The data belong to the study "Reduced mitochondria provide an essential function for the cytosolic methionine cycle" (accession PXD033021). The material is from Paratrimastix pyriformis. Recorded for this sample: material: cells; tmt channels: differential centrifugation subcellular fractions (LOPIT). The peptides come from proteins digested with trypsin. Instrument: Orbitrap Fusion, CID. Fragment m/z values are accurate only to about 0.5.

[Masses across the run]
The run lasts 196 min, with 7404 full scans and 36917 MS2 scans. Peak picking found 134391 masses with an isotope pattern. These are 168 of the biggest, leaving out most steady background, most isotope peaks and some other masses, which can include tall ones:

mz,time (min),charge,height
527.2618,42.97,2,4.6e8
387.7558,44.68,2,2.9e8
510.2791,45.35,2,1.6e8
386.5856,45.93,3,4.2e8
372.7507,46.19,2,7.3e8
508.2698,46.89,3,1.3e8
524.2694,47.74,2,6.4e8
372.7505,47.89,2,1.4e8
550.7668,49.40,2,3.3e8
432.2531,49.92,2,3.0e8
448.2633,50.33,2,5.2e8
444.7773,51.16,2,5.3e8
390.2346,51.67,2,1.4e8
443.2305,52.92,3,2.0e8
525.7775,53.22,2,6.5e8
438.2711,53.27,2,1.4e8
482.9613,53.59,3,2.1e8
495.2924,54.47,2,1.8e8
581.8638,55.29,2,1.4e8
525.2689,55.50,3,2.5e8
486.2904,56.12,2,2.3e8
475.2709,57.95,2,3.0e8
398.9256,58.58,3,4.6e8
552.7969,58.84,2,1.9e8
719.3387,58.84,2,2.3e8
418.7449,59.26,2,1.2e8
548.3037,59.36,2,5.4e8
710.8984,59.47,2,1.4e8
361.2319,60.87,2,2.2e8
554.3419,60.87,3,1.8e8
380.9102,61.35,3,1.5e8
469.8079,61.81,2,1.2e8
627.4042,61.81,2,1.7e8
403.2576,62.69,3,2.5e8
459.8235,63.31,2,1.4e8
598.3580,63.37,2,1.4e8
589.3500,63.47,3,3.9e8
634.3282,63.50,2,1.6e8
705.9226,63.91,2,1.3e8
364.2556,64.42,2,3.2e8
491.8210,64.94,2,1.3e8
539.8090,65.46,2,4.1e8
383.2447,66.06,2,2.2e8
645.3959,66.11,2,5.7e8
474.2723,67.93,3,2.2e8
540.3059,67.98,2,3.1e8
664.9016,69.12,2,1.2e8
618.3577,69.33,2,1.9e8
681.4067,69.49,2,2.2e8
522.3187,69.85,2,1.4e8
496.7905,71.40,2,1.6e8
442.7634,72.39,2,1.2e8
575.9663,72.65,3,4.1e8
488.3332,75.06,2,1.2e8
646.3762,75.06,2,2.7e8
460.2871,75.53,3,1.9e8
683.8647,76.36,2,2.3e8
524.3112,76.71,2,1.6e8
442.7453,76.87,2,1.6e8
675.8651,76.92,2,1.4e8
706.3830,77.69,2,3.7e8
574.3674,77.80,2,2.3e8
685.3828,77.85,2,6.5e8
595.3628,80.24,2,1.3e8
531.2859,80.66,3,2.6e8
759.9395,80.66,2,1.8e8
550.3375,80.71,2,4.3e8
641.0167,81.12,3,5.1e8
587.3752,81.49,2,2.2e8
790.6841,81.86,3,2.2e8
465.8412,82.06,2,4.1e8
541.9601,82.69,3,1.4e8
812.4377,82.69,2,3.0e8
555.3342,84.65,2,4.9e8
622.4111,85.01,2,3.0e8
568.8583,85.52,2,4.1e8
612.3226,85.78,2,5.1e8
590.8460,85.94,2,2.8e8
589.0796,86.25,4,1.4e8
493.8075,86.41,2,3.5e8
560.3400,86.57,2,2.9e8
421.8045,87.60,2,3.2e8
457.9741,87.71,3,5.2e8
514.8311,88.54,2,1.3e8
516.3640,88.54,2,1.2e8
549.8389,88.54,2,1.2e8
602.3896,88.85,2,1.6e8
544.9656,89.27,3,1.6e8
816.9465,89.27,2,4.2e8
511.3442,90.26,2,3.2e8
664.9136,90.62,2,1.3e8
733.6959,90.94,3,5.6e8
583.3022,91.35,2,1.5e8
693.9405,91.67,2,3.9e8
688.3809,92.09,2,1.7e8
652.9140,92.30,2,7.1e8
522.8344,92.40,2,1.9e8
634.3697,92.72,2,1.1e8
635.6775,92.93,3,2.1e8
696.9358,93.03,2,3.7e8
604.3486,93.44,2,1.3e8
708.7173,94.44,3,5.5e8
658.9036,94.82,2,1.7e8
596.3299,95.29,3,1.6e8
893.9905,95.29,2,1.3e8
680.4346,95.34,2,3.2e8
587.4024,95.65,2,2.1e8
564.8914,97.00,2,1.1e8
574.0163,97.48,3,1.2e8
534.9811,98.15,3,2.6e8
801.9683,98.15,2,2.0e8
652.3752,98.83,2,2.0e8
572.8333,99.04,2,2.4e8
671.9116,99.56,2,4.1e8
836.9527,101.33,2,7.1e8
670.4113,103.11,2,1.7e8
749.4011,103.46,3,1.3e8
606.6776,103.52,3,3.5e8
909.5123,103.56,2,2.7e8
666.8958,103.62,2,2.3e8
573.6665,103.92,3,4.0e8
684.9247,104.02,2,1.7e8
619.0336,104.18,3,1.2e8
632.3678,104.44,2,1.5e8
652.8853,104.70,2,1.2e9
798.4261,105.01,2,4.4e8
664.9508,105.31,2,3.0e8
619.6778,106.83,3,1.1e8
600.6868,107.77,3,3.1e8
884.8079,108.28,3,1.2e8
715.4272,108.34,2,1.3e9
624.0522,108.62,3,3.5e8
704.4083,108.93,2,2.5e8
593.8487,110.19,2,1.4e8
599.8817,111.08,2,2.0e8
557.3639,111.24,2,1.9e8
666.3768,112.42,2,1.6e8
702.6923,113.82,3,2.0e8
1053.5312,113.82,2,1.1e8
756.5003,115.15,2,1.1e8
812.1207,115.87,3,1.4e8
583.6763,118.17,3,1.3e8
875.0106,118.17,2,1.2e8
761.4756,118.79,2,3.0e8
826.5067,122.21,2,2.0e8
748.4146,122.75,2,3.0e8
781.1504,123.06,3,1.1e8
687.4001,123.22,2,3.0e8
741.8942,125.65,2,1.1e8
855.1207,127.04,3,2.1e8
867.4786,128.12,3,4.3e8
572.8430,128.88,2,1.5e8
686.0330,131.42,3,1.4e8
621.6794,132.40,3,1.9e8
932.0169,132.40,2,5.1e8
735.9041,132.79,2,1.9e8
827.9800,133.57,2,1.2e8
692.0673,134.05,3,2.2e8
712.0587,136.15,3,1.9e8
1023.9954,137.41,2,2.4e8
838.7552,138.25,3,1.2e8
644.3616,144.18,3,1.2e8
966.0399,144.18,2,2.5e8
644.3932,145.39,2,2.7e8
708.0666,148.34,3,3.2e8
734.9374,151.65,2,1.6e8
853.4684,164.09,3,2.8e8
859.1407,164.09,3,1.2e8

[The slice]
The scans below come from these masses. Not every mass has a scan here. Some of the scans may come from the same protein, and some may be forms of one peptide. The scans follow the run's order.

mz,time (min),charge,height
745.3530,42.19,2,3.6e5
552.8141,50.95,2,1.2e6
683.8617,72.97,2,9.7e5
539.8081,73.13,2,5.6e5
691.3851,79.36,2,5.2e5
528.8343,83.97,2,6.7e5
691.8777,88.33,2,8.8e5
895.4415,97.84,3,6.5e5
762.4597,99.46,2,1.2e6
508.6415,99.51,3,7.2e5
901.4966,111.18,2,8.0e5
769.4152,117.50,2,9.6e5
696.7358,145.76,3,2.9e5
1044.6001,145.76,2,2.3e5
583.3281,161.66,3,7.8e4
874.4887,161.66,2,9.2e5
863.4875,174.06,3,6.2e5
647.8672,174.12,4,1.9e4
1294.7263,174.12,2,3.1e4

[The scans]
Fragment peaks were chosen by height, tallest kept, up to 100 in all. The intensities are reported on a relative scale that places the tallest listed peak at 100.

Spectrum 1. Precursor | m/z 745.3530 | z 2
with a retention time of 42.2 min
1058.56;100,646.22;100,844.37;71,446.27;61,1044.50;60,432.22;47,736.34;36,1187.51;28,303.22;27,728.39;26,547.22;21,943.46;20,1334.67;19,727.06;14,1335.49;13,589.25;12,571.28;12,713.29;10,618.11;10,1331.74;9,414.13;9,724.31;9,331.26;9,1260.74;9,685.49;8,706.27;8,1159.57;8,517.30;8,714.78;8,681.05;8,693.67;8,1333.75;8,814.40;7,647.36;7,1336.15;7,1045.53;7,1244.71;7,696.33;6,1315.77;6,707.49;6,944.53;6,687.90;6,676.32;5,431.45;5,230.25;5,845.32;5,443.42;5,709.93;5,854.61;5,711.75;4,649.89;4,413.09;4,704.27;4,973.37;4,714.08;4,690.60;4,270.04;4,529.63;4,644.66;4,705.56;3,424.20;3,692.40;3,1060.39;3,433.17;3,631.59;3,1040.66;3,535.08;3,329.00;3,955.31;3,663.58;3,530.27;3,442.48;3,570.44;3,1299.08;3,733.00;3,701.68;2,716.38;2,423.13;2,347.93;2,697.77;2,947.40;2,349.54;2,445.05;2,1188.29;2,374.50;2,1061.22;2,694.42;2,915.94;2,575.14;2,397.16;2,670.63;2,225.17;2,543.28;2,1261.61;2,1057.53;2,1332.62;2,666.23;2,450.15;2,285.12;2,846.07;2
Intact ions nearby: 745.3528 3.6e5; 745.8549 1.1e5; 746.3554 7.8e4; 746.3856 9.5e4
Peaks accounted for:
* 432.22 = y4
* 547.22 = y5 +D
* 676.32 = y6 +E
* 844.37 = y8 +PA
* 973.37 = y9 +E
* 1044.50 = y10 +A
* 1159.57 = y11 +D
* 331.26 = b1 +[TMT6plex]-T
* 446.27 = b2 +D
* 517.30 = b3 +A
* 646.22 = b4 +E
* 814.40 = b6 +PA
* 943.46 = b7 +E
* 1058.56 = b8 +D
* 1187.51 = b9 +E
* 285.12 = y3-H2O
* 530.27 = y5-NH3
* 571.28 = y11-H2O^2+
* 303.22 = y3 or a1
* 736.34 = precursor-H2O^2+
* 433.17 = y4 iso1
* 647.36 = b4 iso1
* 845.32 = y8 iso1
* 944.53 = b7 iso1
* 1045.53 = y10 iso1
Assignment: [TMT6plex]-TDAEPAEDEGAR [99%]
From: DNA sliding clamp PCNA (PAPYR_8412, A0ABQ8UAP4)

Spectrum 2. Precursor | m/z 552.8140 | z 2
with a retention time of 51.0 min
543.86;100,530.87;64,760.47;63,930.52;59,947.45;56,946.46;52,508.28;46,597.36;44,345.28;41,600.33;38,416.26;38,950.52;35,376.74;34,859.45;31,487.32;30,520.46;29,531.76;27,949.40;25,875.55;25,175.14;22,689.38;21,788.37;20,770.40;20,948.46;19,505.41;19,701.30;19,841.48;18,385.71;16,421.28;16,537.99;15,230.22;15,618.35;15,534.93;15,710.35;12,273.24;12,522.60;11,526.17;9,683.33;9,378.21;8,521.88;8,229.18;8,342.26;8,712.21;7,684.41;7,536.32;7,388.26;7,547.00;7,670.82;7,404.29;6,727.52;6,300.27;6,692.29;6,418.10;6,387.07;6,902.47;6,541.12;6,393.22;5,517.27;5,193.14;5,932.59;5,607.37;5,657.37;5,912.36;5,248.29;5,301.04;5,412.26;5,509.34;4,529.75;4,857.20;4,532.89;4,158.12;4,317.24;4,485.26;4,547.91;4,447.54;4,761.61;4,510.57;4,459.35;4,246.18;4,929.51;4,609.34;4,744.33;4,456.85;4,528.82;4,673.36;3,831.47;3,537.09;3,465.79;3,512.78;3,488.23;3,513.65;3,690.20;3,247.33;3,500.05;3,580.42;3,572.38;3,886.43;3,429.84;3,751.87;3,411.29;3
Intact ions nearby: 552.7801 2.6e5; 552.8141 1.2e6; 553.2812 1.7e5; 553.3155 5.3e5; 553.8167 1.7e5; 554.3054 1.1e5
Peaks accounted for:
* 175.14 = y1 +R
* 246.18 = y2 +A
* 404.29 = y4 +SA
* 505.41 = y5 +T
* 618.35 = y6 +L
* 689.38 = y7 +A
* 760.47 = y8 +A
* 416.26 = b2 +[TMT6plex]-DA
* 487.32 = b3 +A
* 600.33 = b4 +L
* 701.30 = b5 +T
* 788.37 = b6 +S
* 859.45 = b7 +A
* 930.52 = b8 +A
* 158.12 = y1-NH3
* 229.18 = y2-NH3
* 683.33 = b5-H2O
* 770.40 = b6-H2O
* 841.48 = b7-H2O
* 388.26 = a2
* 459.35 = a3
* 345.28 = b1 or y7^2+
* 543.86 = precursor-H2O^2+
* 690.20 = y7 iso1
* 761.61 = y8 iso1
Assignment: [TMT6plex]-DAALTSAAR [99%]
From: Uncharacterized protein (PAPYR_1802, A0ABQ8US66)

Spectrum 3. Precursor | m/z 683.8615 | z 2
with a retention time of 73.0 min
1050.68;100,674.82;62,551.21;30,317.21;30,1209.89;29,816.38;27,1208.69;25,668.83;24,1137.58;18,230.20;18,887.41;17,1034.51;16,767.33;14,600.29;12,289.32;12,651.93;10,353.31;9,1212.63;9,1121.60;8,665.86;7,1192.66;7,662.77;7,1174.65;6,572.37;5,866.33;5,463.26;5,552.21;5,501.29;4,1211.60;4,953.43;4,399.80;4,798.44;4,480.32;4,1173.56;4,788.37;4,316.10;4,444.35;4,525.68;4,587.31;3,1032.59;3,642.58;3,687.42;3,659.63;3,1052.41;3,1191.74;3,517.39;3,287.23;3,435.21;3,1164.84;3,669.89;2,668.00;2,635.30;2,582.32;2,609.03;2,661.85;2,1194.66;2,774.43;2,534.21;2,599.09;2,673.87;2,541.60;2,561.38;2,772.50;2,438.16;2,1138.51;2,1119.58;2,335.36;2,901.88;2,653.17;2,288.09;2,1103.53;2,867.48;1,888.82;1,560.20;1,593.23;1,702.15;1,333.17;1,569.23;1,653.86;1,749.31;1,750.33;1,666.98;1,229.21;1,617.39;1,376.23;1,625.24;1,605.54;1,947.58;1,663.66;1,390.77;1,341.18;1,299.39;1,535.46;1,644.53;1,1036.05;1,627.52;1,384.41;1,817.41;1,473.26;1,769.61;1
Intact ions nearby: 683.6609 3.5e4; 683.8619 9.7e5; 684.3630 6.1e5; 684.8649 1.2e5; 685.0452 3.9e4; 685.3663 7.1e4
Peaks accounted for:
* 480.32 = y4
* 551.21 = y5 +A
* 767.33 = y7 +SE
* 866.33 = y8 +V
* 953.43 = y9 +S
* 1050.68 = y10 +P
* 525.68 = y10^2+
* 317.21 = b1 +[TMT6plex]-S
* 501.29 = b3 +PS
* 600.29 = b4 +V
* 687.42 = b5 +S
* 816.38 = b6 +E
* 887.41 = b7 +A
* 1034.51 = b8 +F
* 1121.60 = b9 +S
* 1192.66 = b10 +A
* 316.10 = y3-NH3
* 463.26 = y4-NH3
* 1032.59 = y10-H2O
* 582.32 = b4-H2O
* 798.44 = b6-H2O
* 1174.65 = b10-H2O
* 289.32 = a1
* 572.37 = a4
* 788.37 = a6
* 674.82 = precursor-H2O^2+
* 552.21 = y5 iso1
* 817.41 = b6 iso1
* 867.48 = y8 iso1
Assignment: [TMT6plex]-SPSVSEAFSAR [99%]
From: Uncharacterized protein (PAPYR_1802, A0ABQ8US66)

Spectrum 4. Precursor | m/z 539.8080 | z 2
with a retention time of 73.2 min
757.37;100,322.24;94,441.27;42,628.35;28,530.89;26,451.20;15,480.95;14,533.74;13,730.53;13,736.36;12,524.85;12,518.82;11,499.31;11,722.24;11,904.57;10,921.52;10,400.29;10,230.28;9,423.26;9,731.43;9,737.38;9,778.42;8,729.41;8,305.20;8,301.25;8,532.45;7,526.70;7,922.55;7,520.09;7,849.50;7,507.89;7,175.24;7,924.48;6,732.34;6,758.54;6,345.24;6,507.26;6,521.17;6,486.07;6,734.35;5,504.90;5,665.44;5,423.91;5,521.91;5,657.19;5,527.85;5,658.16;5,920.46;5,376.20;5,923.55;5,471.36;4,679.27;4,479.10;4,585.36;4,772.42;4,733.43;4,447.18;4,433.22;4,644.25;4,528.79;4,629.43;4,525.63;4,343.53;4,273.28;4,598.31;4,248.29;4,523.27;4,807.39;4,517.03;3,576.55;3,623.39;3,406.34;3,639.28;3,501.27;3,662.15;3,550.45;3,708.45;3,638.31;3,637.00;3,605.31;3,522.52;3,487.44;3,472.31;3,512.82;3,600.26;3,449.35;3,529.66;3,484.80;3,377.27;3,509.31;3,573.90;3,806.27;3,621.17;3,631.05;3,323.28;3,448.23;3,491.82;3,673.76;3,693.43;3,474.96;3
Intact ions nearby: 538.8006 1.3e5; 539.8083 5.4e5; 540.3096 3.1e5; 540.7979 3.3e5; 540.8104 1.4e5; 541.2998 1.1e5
Peaks accounted for:
* 322.24 = y2 +FR
* 451.20 = y3 +E
* 679.27 = y5 +LD
* 778.42 = y6 +V
* 301.25 = b1 +[TMT6plex]-A
* 400.29 = b2 +V
* 628.35 = b4 +LD
* 757.37 = b5 +E
* 904.57 = b6 +F
* 305.20 = y2-NH3
* 433.22 = y3-H2O
* 273.28 = a1
* 729.41 = a5
* 530.89 = precursor-H2O^2+
* 629.43 = b4 iso1
* 758.54 = b5 iso1
Assignment: [TMT6plex]-AVLDEFR [50%]
From: Uncharacterized protein (PAPYR_1802, A0ABQ8US66), if the peptide is right

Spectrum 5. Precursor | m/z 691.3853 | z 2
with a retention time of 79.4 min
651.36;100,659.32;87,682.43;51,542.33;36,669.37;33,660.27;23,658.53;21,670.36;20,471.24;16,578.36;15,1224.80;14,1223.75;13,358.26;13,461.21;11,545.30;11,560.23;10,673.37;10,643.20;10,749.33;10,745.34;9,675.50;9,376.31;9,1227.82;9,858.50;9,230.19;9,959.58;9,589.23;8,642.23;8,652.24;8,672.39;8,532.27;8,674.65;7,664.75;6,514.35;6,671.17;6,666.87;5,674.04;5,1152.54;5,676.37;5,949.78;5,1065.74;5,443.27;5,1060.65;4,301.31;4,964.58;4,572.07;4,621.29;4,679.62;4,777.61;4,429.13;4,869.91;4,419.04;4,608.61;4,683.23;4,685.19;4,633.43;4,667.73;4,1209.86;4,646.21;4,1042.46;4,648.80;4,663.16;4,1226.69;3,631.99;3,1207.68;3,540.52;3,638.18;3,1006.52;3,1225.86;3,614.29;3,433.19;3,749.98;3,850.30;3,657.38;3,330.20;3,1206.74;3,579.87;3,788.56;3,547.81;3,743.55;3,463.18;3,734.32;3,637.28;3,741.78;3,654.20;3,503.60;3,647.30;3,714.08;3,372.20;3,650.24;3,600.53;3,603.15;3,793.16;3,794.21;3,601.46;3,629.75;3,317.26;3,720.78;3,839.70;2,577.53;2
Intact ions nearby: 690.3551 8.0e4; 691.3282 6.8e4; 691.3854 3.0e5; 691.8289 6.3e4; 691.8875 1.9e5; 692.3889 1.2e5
Peaks accounted for:
* 637.28 = y5
* 964.58 = y9
* 317.26 = b1 +[TMT6plex]-S
* 532.27 = b3 +TN
* 589.23 = b4 +G
* 745.34 = b6 +VG
* 858.50 = b7 +L
* 959.58 = b8 +T
* 1060.65 = b9 +T
* 1207.68 = b10 +F
* 514.35 = b3-H2O
* 682.43 = precursor-H2O^2+
Assignment: [TMT6plex]-STNGVGLTTFR [90%]
From: Uncharacterized protein (PAPYR_1802, A0ABQ8US66)

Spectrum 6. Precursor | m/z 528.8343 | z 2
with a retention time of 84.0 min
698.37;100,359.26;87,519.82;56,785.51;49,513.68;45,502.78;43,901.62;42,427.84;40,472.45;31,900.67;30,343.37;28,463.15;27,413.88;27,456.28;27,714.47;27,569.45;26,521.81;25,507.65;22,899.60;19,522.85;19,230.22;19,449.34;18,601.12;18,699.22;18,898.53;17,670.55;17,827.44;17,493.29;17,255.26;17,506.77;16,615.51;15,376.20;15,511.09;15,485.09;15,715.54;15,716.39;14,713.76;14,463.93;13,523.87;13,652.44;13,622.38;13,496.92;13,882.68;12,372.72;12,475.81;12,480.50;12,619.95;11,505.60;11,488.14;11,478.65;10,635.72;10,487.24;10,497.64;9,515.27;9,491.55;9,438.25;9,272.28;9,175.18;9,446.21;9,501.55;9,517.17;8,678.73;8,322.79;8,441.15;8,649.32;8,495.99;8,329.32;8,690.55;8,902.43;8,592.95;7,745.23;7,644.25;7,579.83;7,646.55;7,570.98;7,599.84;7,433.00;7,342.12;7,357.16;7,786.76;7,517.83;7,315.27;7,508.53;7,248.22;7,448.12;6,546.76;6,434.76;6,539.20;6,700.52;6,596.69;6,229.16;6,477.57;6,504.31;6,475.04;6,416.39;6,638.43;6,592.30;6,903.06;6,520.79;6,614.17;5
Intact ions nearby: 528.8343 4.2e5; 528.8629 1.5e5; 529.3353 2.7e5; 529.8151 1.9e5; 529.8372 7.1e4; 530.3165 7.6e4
Peaks accounted for:
* 175.18 = y1 +R
* 272.28 = y2 +P
* 359.26 = y3 +S
* 488.14 = y4 +E
* 714.47 = y6 +II
* 343.37 = b1 +[TMT6plex]-L
* 456.28 = b2 +I
* 569.45 = b3 +I
* 698.37 = b4 +E
* 785.51 = b5 +S
* 882.68 = b6 +P
* 342.12 = y3-NH3
* 438.25 = b2-H2O
* 315.27 = a1
* 519.82 = precursor-H2O^2+
* 699.22 = b4 iso1
* 715.54 = y6 iso1
Assignment: [TMT6plex]-LIIESPR [99%]
From: DNA sliding clamp PCNA (PAPYR_8412, A0ABQ8UAP4)

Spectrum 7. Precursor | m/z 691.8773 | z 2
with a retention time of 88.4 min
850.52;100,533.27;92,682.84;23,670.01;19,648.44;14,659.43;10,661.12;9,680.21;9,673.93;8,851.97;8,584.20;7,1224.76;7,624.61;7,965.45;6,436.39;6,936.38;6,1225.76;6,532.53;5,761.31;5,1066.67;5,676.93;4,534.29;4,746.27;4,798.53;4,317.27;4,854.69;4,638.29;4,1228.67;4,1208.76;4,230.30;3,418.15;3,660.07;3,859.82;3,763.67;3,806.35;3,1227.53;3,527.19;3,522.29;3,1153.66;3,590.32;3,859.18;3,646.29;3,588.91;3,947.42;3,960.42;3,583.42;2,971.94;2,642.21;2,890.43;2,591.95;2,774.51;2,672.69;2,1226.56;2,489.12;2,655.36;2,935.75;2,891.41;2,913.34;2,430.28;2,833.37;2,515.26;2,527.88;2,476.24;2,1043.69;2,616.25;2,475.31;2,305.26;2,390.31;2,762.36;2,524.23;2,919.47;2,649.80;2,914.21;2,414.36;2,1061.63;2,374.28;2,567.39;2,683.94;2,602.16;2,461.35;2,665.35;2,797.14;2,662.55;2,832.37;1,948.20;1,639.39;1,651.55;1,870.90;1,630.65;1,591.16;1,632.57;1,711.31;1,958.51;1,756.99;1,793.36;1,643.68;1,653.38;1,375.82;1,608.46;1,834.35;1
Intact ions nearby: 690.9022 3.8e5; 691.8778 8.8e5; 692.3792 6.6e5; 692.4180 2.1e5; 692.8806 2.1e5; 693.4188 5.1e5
Peaks accounted for:
* 850.52 = y8
* 965.45 = y9 +N[Deamidated]
* 1066.67 = y10 +T
* 317.27 = b1 +[TMT6plex]-S
* 418.15 = b2 +T
* 533.27 = b3 +N[Deamidated]
* 590.32 = b4 +G
* 746.27 = b6 +VG
* 960.42 = b8 +LT
* 1208.76 = b10 +TF
* 947.42 = y9-H2O
* 682.84 = precursor-H2O^2+
* 534.29 = b3 iso1
Assignment: [TMT6plex]-STN[Deamidated]GVGLTTFR [99%]
From: Uncharacterized protein (PAPYR_1802, A0ABQ8US66)

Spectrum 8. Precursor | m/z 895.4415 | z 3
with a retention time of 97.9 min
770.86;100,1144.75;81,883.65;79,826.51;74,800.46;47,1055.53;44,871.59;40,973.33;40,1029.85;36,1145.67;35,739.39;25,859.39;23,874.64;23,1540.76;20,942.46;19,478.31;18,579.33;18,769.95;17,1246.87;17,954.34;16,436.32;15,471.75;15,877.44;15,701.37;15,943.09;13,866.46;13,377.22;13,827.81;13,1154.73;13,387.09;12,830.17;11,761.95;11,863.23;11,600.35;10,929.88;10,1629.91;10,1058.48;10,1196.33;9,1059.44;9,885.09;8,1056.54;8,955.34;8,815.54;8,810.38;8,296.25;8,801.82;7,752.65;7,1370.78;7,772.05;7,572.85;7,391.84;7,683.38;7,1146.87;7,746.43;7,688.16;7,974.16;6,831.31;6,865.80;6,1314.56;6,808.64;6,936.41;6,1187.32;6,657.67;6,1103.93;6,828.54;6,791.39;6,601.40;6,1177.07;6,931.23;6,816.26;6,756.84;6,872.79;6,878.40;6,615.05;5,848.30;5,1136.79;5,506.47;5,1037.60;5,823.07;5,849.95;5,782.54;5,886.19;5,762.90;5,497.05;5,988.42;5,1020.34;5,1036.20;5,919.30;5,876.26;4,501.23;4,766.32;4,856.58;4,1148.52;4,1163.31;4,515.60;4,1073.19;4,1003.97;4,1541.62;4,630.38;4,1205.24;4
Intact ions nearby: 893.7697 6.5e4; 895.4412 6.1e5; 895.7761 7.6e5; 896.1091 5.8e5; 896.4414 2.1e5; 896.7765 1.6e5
Peaks accounted for:
* 377.22 = y3 +TTR
* 478.31 = y4 +T
* 579.33 = y5 +T
* 739.39 = y6 +C[Carbamidomethyl]
* 826.51 = y7 +S
* 954.34 = y8 +Q
* 1055.53 = y9 +T
* 1314.56 = y11 +C[Carbamidomethyl]V
* 1540.76 = y13 +PE
* 770.86 = y13^2+
* 828.54 = y14^2+ +D
* 943.09 = y17^2+ +AAS
* 501.23 = b3 +[TMT6plex]-LTG
* 600.35 = b4 +V
* 701.37 = b5 +T
* 800.46 = b6 +V
* 871.59 = b7 +A
* 436.32 = b7^2+
* 942.46 = b8 +A
* 1029.85 = b9 +S
* 1144.75 = b10 +D
* 1370.78 = b12 +PE
* 1629.91 = b14 +C[Carbamidomethyl]V
* 815.54 = b14^2+
* 929.88 = b16^2+ +TQ
* 973.33 = b17^2+ +S
* 1205.24 = b21^2+
* 936.41 = y8-H2O
* 1037.60 = y9-H2O
* 761.95 = y13-H2O^2+
* 683.38 = b5-H2O
* 782.54 = b6-H2O
* 1196.33 = b21-H2O^2+
* 1246.87 = b22-H2O^2+
* 1154.73 = y10 or b20^2+
* 955.34 = y8 iso1
* 1056.54 = y9 iso1
* 1145.67 = b10 iso1
* 1541.62 = y13 iso1
Assignment: [TMT6plex]-LTGVTVAASDPEC[Carbamidomethyl]VTQSC[Carbamidomethyl]TTTTR [99%]
From: Uncharacterized protein (PAPYR_1802, A0ABQ8US66)

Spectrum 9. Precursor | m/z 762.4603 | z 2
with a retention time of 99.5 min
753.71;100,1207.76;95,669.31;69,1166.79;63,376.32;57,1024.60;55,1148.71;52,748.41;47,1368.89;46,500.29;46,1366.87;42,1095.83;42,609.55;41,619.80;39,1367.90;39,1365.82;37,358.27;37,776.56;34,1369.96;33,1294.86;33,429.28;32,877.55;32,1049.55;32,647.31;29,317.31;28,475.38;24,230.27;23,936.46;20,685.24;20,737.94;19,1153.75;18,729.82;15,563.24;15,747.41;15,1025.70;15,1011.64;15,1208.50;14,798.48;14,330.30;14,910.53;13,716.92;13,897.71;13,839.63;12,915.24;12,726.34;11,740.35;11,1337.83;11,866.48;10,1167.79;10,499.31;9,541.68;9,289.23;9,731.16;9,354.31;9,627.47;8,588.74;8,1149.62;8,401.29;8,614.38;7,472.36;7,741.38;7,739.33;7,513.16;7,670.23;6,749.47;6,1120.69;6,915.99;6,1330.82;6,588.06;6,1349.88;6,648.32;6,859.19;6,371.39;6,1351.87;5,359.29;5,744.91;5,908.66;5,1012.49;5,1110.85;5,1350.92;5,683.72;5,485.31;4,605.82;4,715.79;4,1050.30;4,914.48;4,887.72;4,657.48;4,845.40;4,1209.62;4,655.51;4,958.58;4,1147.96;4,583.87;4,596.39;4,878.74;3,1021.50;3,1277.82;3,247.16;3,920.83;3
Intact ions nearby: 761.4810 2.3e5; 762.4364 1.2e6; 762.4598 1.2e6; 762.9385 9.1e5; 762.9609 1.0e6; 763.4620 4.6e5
Peaks accounted for:
* 371.39 = y3 +PVR
* 499.31 = y5 +GA
* 627.47 = y6 +Q
* 726.34 = y7 +V
* 839.63 = y8 +L
* 910.53 = y9 +A
* 1011.64 = y10 +T
* 1110.85 = y11 +V
* 1207.76 = y12 +P
* 317.31 = b1 +[TMT6plex]-S
* 513.16 = b3 +PV
* 614.38 = b4 +T
* 685.24 = b5 +A
* 798.48 = b6 +L
* 897.71 = b7 +V
* 1153.75 = b10 +QGA
* 1349.88 = b12 +PV
* 354.31 = y3-NH3
* 596.39 = b4-H2O
* 289.23 = a1
* 485.31 = a3
* 657.48 = a5
* 753.71 = precursor-H2O^2+
* 1012.49 = y10 iso1
* 1350.92 = b12 iso1
Assignment: [TMT6plex]-SPVTALVQGAPVR [99%]
From: Uncharacterized protein (PAPYR_1802, A0ABQ8US66)

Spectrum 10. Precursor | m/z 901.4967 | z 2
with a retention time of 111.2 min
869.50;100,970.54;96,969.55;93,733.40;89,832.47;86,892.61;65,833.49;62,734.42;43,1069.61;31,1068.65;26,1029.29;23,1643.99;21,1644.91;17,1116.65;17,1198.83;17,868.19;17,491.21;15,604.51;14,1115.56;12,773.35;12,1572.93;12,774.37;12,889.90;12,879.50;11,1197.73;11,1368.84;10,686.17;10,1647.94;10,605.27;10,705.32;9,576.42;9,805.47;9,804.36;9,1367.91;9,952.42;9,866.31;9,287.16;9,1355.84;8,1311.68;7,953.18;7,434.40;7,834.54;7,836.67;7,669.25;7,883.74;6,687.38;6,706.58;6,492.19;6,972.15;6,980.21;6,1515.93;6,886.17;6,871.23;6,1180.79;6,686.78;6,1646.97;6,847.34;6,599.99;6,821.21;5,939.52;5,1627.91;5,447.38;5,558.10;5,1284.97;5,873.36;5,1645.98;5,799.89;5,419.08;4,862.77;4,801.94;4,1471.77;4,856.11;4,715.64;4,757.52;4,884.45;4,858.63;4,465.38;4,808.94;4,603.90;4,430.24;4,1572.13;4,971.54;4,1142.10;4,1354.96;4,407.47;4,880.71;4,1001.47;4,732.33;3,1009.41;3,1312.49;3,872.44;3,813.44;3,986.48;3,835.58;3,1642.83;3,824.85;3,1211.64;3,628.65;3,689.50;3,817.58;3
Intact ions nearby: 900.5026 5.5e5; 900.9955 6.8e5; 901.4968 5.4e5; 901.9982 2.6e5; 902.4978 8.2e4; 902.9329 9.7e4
Peaks accounted for:
* 447.38 = y4
* 686.17 = y7 +PAA
* 773.35 = y8 +S
* 969.55 = y10 +PV
* 1068.65 = y11 +V
* 1197.73 = y12 +E
* 1367.91 = y14 +GL
* 287.16 = b1 +[TMT6plex]-G
* 434.40 = b2 +F
* 491.21 = b3 +G
* 604.51 = b4 +L
* 733.40 = b5 +E
* 832.47 = b6 +V
* 1115.56 = b9 +PVS
* 430.24 = y4-NH3
* 669.25 = y7-NH3
* 952.42 = y10-NH3
* 576.42 = a4
* 705.32 = a5
* 804.36 = a6
* 492.19 = b3 iso1
* 734.42 = b5 iso1
Assignment: [TMT6plex]-GFGLEVPVSPAATGNR at M+1 [95%]
From: Uncharacterized protein (PAPYR_1802, A0ABQ8US66)

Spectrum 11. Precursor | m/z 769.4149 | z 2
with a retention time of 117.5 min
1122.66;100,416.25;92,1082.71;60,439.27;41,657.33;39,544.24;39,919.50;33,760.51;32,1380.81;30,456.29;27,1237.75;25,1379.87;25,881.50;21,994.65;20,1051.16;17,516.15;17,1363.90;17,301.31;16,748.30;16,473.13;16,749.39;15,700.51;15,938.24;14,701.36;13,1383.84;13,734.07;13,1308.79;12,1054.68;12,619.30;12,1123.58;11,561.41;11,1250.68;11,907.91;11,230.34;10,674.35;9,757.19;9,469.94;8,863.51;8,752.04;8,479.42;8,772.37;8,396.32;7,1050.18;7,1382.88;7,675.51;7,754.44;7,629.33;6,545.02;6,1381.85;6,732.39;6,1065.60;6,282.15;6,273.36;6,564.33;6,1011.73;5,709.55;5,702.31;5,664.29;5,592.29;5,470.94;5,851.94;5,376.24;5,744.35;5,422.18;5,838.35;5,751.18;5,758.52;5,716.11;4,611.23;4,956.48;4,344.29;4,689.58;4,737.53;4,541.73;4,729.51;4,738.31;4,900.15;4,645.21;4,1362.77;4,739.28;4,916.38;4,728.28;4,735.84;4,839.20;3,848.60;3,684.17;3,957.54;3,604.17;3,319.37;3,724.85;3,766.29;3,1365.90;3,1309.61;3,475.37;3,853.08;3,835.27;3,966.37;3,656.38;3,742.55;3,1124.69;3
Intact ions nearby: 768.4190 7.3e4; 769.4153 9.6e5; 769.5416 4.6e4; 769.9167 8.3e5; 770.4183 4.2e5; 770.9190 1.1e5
Peaks accounted for:
* 456.29 = y4
* 619.30 = y5 +Y
* 881.50 = y7 +DF
* 994.65 = y8 +L
* 1065.60 = y9 +A
* 1122.66 = y10 +G
* 1237.75 = y11 +D
* 301.31 = b1 +[TMT6plex]-A
* 416.25 = b2 +D
* 473.13 = b3 +G
* 544.24 = b4 +A
* 657.33 = b5 +L
* 772.37 = b6 +D
* 919.50 = b7 +F
* 1082.71 = b8 +Y
* 1250.68 = b10 +PA
* 1363.90 = b11 +I
* 439.27 = y4-NH3
* 863.51 = y7-H2O
* 754.44 = b6-H2O
* 273.36 = a1
* 629.33 = a5
* 1054.68 = a8
* 760.51 = precursor-H2O^2+
* 1123.58 = y10 iso1
Assignment: [TMT6plex]-ADGALDFYPAIR [99%]
From: Uncharacterized protein (PAPYR_1802, A0ABQ8US66)

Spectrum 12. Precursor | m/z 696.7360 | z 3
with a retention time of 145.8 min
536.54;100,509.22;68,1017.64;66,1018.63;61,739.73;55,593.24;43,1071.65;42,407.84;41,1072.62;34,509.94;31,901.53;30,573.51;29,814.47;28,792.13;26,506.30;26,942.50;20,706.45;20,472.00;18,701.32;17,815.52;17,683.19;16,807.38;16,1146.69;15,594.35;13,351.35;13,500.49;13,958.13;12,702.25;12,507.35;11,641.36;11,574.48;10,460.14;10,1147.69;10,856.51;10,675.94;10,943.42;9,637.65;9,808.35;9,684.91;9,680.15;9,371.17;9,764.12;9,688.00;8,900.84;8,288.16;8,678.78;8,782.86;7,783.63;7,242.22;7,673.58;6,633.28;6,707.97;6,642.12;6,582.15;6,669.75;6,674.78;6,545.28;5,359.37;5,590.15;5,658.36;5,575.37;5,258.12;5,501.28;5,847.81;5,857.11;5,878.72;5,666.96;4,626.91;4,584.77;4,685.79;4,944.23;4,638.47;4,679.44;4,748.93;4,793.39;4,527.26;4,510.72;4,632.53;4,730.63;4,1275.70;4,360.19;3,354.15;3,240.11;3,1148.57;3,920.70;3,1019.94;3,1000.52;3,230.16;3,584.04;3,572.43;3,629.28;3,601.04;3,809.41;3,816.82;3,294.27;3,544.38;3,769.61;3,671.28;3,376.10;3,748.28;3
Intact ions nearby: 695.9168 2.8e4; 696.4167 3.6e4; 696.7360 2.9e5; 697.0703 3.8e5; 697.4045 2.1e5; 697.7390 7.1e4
Peaks accounted for:
* 288.16 = y2 +LR
* 359.37 = y3 +A
* 506.30 = y4 +F
* 593.24 = y5 +S
* 706.45 = y6 +I
* 807.38 = y7 +T
* 1017.64 = y9 +PL
* 509.22 = y9^2+
* 1146.69 = y10 +E
* 701.32 = b4
* 351.35 = b4^2+
* 814.47 = b5 +L
* 407.84 = b5^2+
* 942.50 = b6 +Q
* 472.00 = b6^2+
* 1071.65 = b7 +E
* 584.77 = b8^2+ +P
* 641.36 = b9^2+ +L
* 792.13 = b12^2+ +TIS
* 500.49 = y9-H2O^2+
* 739.73 = b11-H2O^2+
* 856.51 = b13-H2O^2+
* 545.28 = a3
* 507.35 = y4 iso1
* 594.35 = y5 iso1
* 808.35 = y7 iso1
* 815.52 = b5 iso1
* 943.42 = b6 iso1
* 1072.62 = b7 iso1
* 1147.69 = y10 iso1
Assignment: [TMT6plex]-TEIQLQEPLTISFALR [99%]
From: DNA sliding clamp PCNA (PAPYR_8412, A0ABQ8UAP4)

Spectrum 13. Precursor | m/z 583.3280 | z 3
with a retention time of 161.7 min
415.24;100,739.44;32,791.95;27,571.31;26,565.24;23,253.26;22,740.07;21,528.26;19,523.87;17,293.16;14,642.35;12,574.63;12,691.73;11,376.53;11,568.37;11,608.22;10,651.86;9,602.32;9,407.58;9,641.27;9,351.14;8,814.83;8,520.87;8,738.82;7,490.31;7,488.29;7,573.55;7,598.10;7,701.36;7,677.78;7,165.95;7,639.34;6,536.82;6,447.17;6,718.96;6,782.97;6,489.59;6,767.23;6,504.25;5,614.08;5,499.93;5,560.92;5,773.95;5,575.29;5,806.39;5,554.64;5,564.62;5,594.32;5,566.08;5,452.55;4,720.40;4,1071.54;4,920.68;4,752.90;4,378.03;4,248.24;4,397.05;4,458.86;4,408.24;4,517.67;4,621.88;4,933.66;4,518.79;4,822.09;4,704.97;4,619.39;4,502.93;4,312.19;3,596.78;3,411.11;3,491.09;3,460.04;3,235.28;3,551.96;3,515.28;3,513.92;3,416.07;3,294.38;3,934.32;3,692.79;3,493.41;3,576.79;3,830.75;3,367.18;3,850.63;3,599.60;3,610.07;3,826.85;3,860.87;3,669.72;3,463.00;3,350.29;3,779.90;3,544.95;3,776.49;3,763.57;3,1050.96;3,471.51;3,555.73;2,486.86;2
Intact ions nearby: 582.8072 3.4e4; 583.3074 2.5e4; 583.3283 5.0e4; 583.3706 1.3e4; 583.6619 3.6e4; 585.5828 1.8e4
Compared with scan 12, the neutral mass is about 340.22 Da lighter. Shared peaks include that scan's b4, b7, b9^2+ and b12^2+. Moved by the same mass: scan 12's y5 to 253.26 (y2 here), y10 to 806.39 (y7 here).
Peaks accounted for:
* 253.26 = y2 +SF
* 806.39 = y7
* 701.36 = b4
* 1071.54 = b7 +LQE
* 641.27 = b9^2+ +PL
* 691.73 = b10^2+ +T
* 791.95 = b12^2+ +IS
* 739.44 = b11-H2O^2+
Assignment: [TMT6plex]-TEIQLQEPLTISF [90%]
From: DNA sliding clamp PCNA (PAPYR_8412, A0ABQ8UAP4)

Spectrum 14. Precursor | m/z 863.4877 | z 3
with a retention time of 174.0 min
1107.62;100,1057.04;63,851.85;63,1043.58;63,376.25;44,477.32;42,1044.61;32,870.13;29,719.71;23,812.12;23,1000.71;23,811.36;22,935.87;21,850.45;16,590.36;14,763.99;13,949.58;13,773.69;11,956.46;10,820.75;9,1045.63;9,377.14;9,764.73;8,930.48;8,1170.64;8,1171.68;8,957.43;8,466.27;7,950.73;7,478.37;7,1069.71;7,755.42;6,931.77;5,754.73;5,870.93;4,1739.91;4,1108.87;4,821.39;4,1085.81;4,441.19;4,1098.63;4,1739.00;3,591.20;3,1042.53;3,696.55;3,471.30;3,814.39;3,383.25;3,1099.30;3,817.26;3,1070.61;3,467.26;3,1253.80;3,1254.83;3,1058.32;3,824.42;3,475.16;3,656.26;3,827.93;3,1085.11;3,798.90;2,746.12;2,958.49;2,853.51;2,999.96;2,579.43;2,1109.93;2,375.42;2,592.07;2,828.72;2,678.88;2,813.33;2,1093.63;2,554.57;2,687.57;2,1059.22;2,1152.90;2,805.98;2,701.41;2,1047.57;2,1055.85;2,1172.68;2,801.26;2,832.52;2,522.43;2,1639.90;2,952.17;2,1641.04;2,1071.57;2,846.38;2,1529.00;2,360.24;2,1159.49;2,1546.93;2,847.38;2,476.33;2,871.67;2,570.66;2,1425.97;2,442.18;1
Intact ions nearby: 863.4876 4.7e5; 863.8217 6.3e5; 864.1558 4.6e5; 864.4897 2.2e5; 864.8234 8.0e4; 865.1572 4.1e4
Peaks accounted for:
* 376.25 = y1 +K[TMT6plex]
* 477.32 = y2 +T
* 590.36 = y3 +I
* 850.45 = y5 +ME
* 949.58 = y6 +V
* 773.69 = y12^2+
* 471.30 = b2 +[TMT6plex]-QI
* 817.26 = b5 +C[Carbamidomethyl]AD
* 930.48 = b6 +L
* 1043.58 = b7 +L
* 1253.80 = b9 +PL
* 763.99 = b12^2+ +GDT
* 1639.90 = b13 +L
* 820.75 = b13^2+
* 1739.00 = b14 +V
* 870.13 = b14^2+
* 999.96 = b16^2+ +ME
* 1057.04 = b17^2+ +I
* 811.36 = b13-H2O^2+
* 377.14 = y1 iso1
* 478.37 = y2 iso1
* 591.20 = y3 iso1
* 950.73 = y6 iso1
* 1044.61 = b7 iso1
* 1254.83 = b9 iso1
* 1641.04 = b13 iso1
* 1739.91 = b14 iso1
Assignment: [TMT6plex]-QIC[Carbamidomethyl]ADLLPLGDTLVMEITK[TMT6plex] [99%]
From: DNA sliding clamp PCNA (PAPYR_8412, A0ABQ8UAP4)

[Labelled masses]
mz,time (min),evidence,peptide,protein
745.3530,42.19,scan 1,[TMT6plex]-TDAEPAEDEGAR,DNA sliding clamp PCNA (A0ABQ8UAP4)
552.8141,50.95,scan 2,[TMT6plex]-DAALTSAAR,Uncharacterized protein (A0ABQ8US66)
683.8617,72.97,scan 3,[TMT6plex]-SPSVSEAFSAR,Uncharacterized protein (A0ABQ8US66)
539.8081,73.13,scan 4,[TMT6plex]-AVLDEFR (only a guess),"Uncharacterized protein (A0ABQ8US66), if the peptide is right"
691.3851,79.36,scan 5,[TMT6plex]-STNGVGLTTFR,Uncharacterized protein (A0ABQ8US66)
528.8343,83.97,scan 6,[TMT6plex]-LIIESPR,DNA sliding clamp PCNA (A0ABQ8UAP4)
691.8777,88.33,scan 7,[TMT6plex]-STN[Deamidated]GVGLTTFR,Uncharacterized protein (A0ABQ8US66)
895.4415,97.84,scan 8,[TMT6plex]-LTGVTVAASDPEC[Carbamidomethyl]VTQSC[Carbamidomethyl]TTTTR,Uncharacterized protein (A0ABQ8US66)
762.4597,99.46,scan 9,[TMT6plex]-SPVTALVQGAPVR,Uncharacterized protein (A0ABQ8US66)
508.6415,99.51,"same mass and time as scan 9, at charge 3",[TMT6plex]-SPVTALVQGAPVR,Uncharacterized protein (A0ABQ8US66)
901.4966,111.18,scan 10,[TMT6plex]-GFGLEVPVSPAATGNR at M+1,Uncharacterized protein (A0ABQ8US66)
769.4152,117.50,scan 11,[TMT6plex]-ADGALDFYPAIR,Uncharacterized protein (A0ABQ8US66)
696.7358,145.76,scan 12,[TMT6plex]-TEIQLQEPLTISFALR,DNA sliding clamp PCNA (A0ABQ8UAP4)
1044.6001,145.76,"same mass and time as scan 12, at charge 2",[TMT6plex]-TEIQLQEPLTISFALR,DNA sliding clamp PCNA (A0ABQ8UAP4)
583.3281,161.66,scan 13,[TMT6plex]-TEIQLQEPLTISF,DNA sliding clamp PCNA (A0ABQ8UAP4)
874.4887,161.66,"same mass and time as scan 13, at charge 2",[TMT6plex]-TEIQLQEPLTISF,DNA sliding clamp PCNA (A0ABQ8UAP4)
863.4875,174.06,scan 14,[TMT6plex]-QIC[Carbamidomethyl]ADLLPLGDTLVMEITK[TMT6plex],DNA sliding clamp PCNA (A0ABQ8UAP4)
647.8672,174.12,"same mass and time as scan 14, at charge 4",[TMT6plex]-QIC[Carbamidomethyl]ADLLPLGDTLVMEITK[TMT6plex],DNA sliding clamp PCNA (A0ABQ8UAP4)
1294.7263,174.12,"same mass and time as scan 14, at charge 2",[TMT6plex]-QIC[Carbamidomethyl]ADLLPLGDTLVMEITK[TMT6plex],DNA sliding clamp PCNA (A0ABQ8UAP4)

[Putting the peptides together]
- Scans 1, 6, 12, 13 and 14: 5 peptides of DNA sliding clamp PCNA (PAPYR_8412, A0ABQ8UAP4). These scans cover residues 101-107, 144-162 and 182-209 of its 276 residues.
- Scans 2, 3, 5, 7, 8, 9, 10 and 11: 7 peptides of Uncharacterized protein (PAPYR_1802, A0ABQ8US66). These scans cover residues 4231-4239, 5630-5640, 7190-7200, 8255-8266, 8414-8436, 8609-8621 and 9271-9286 of its 9875 residues. Scan 4 may belong here too.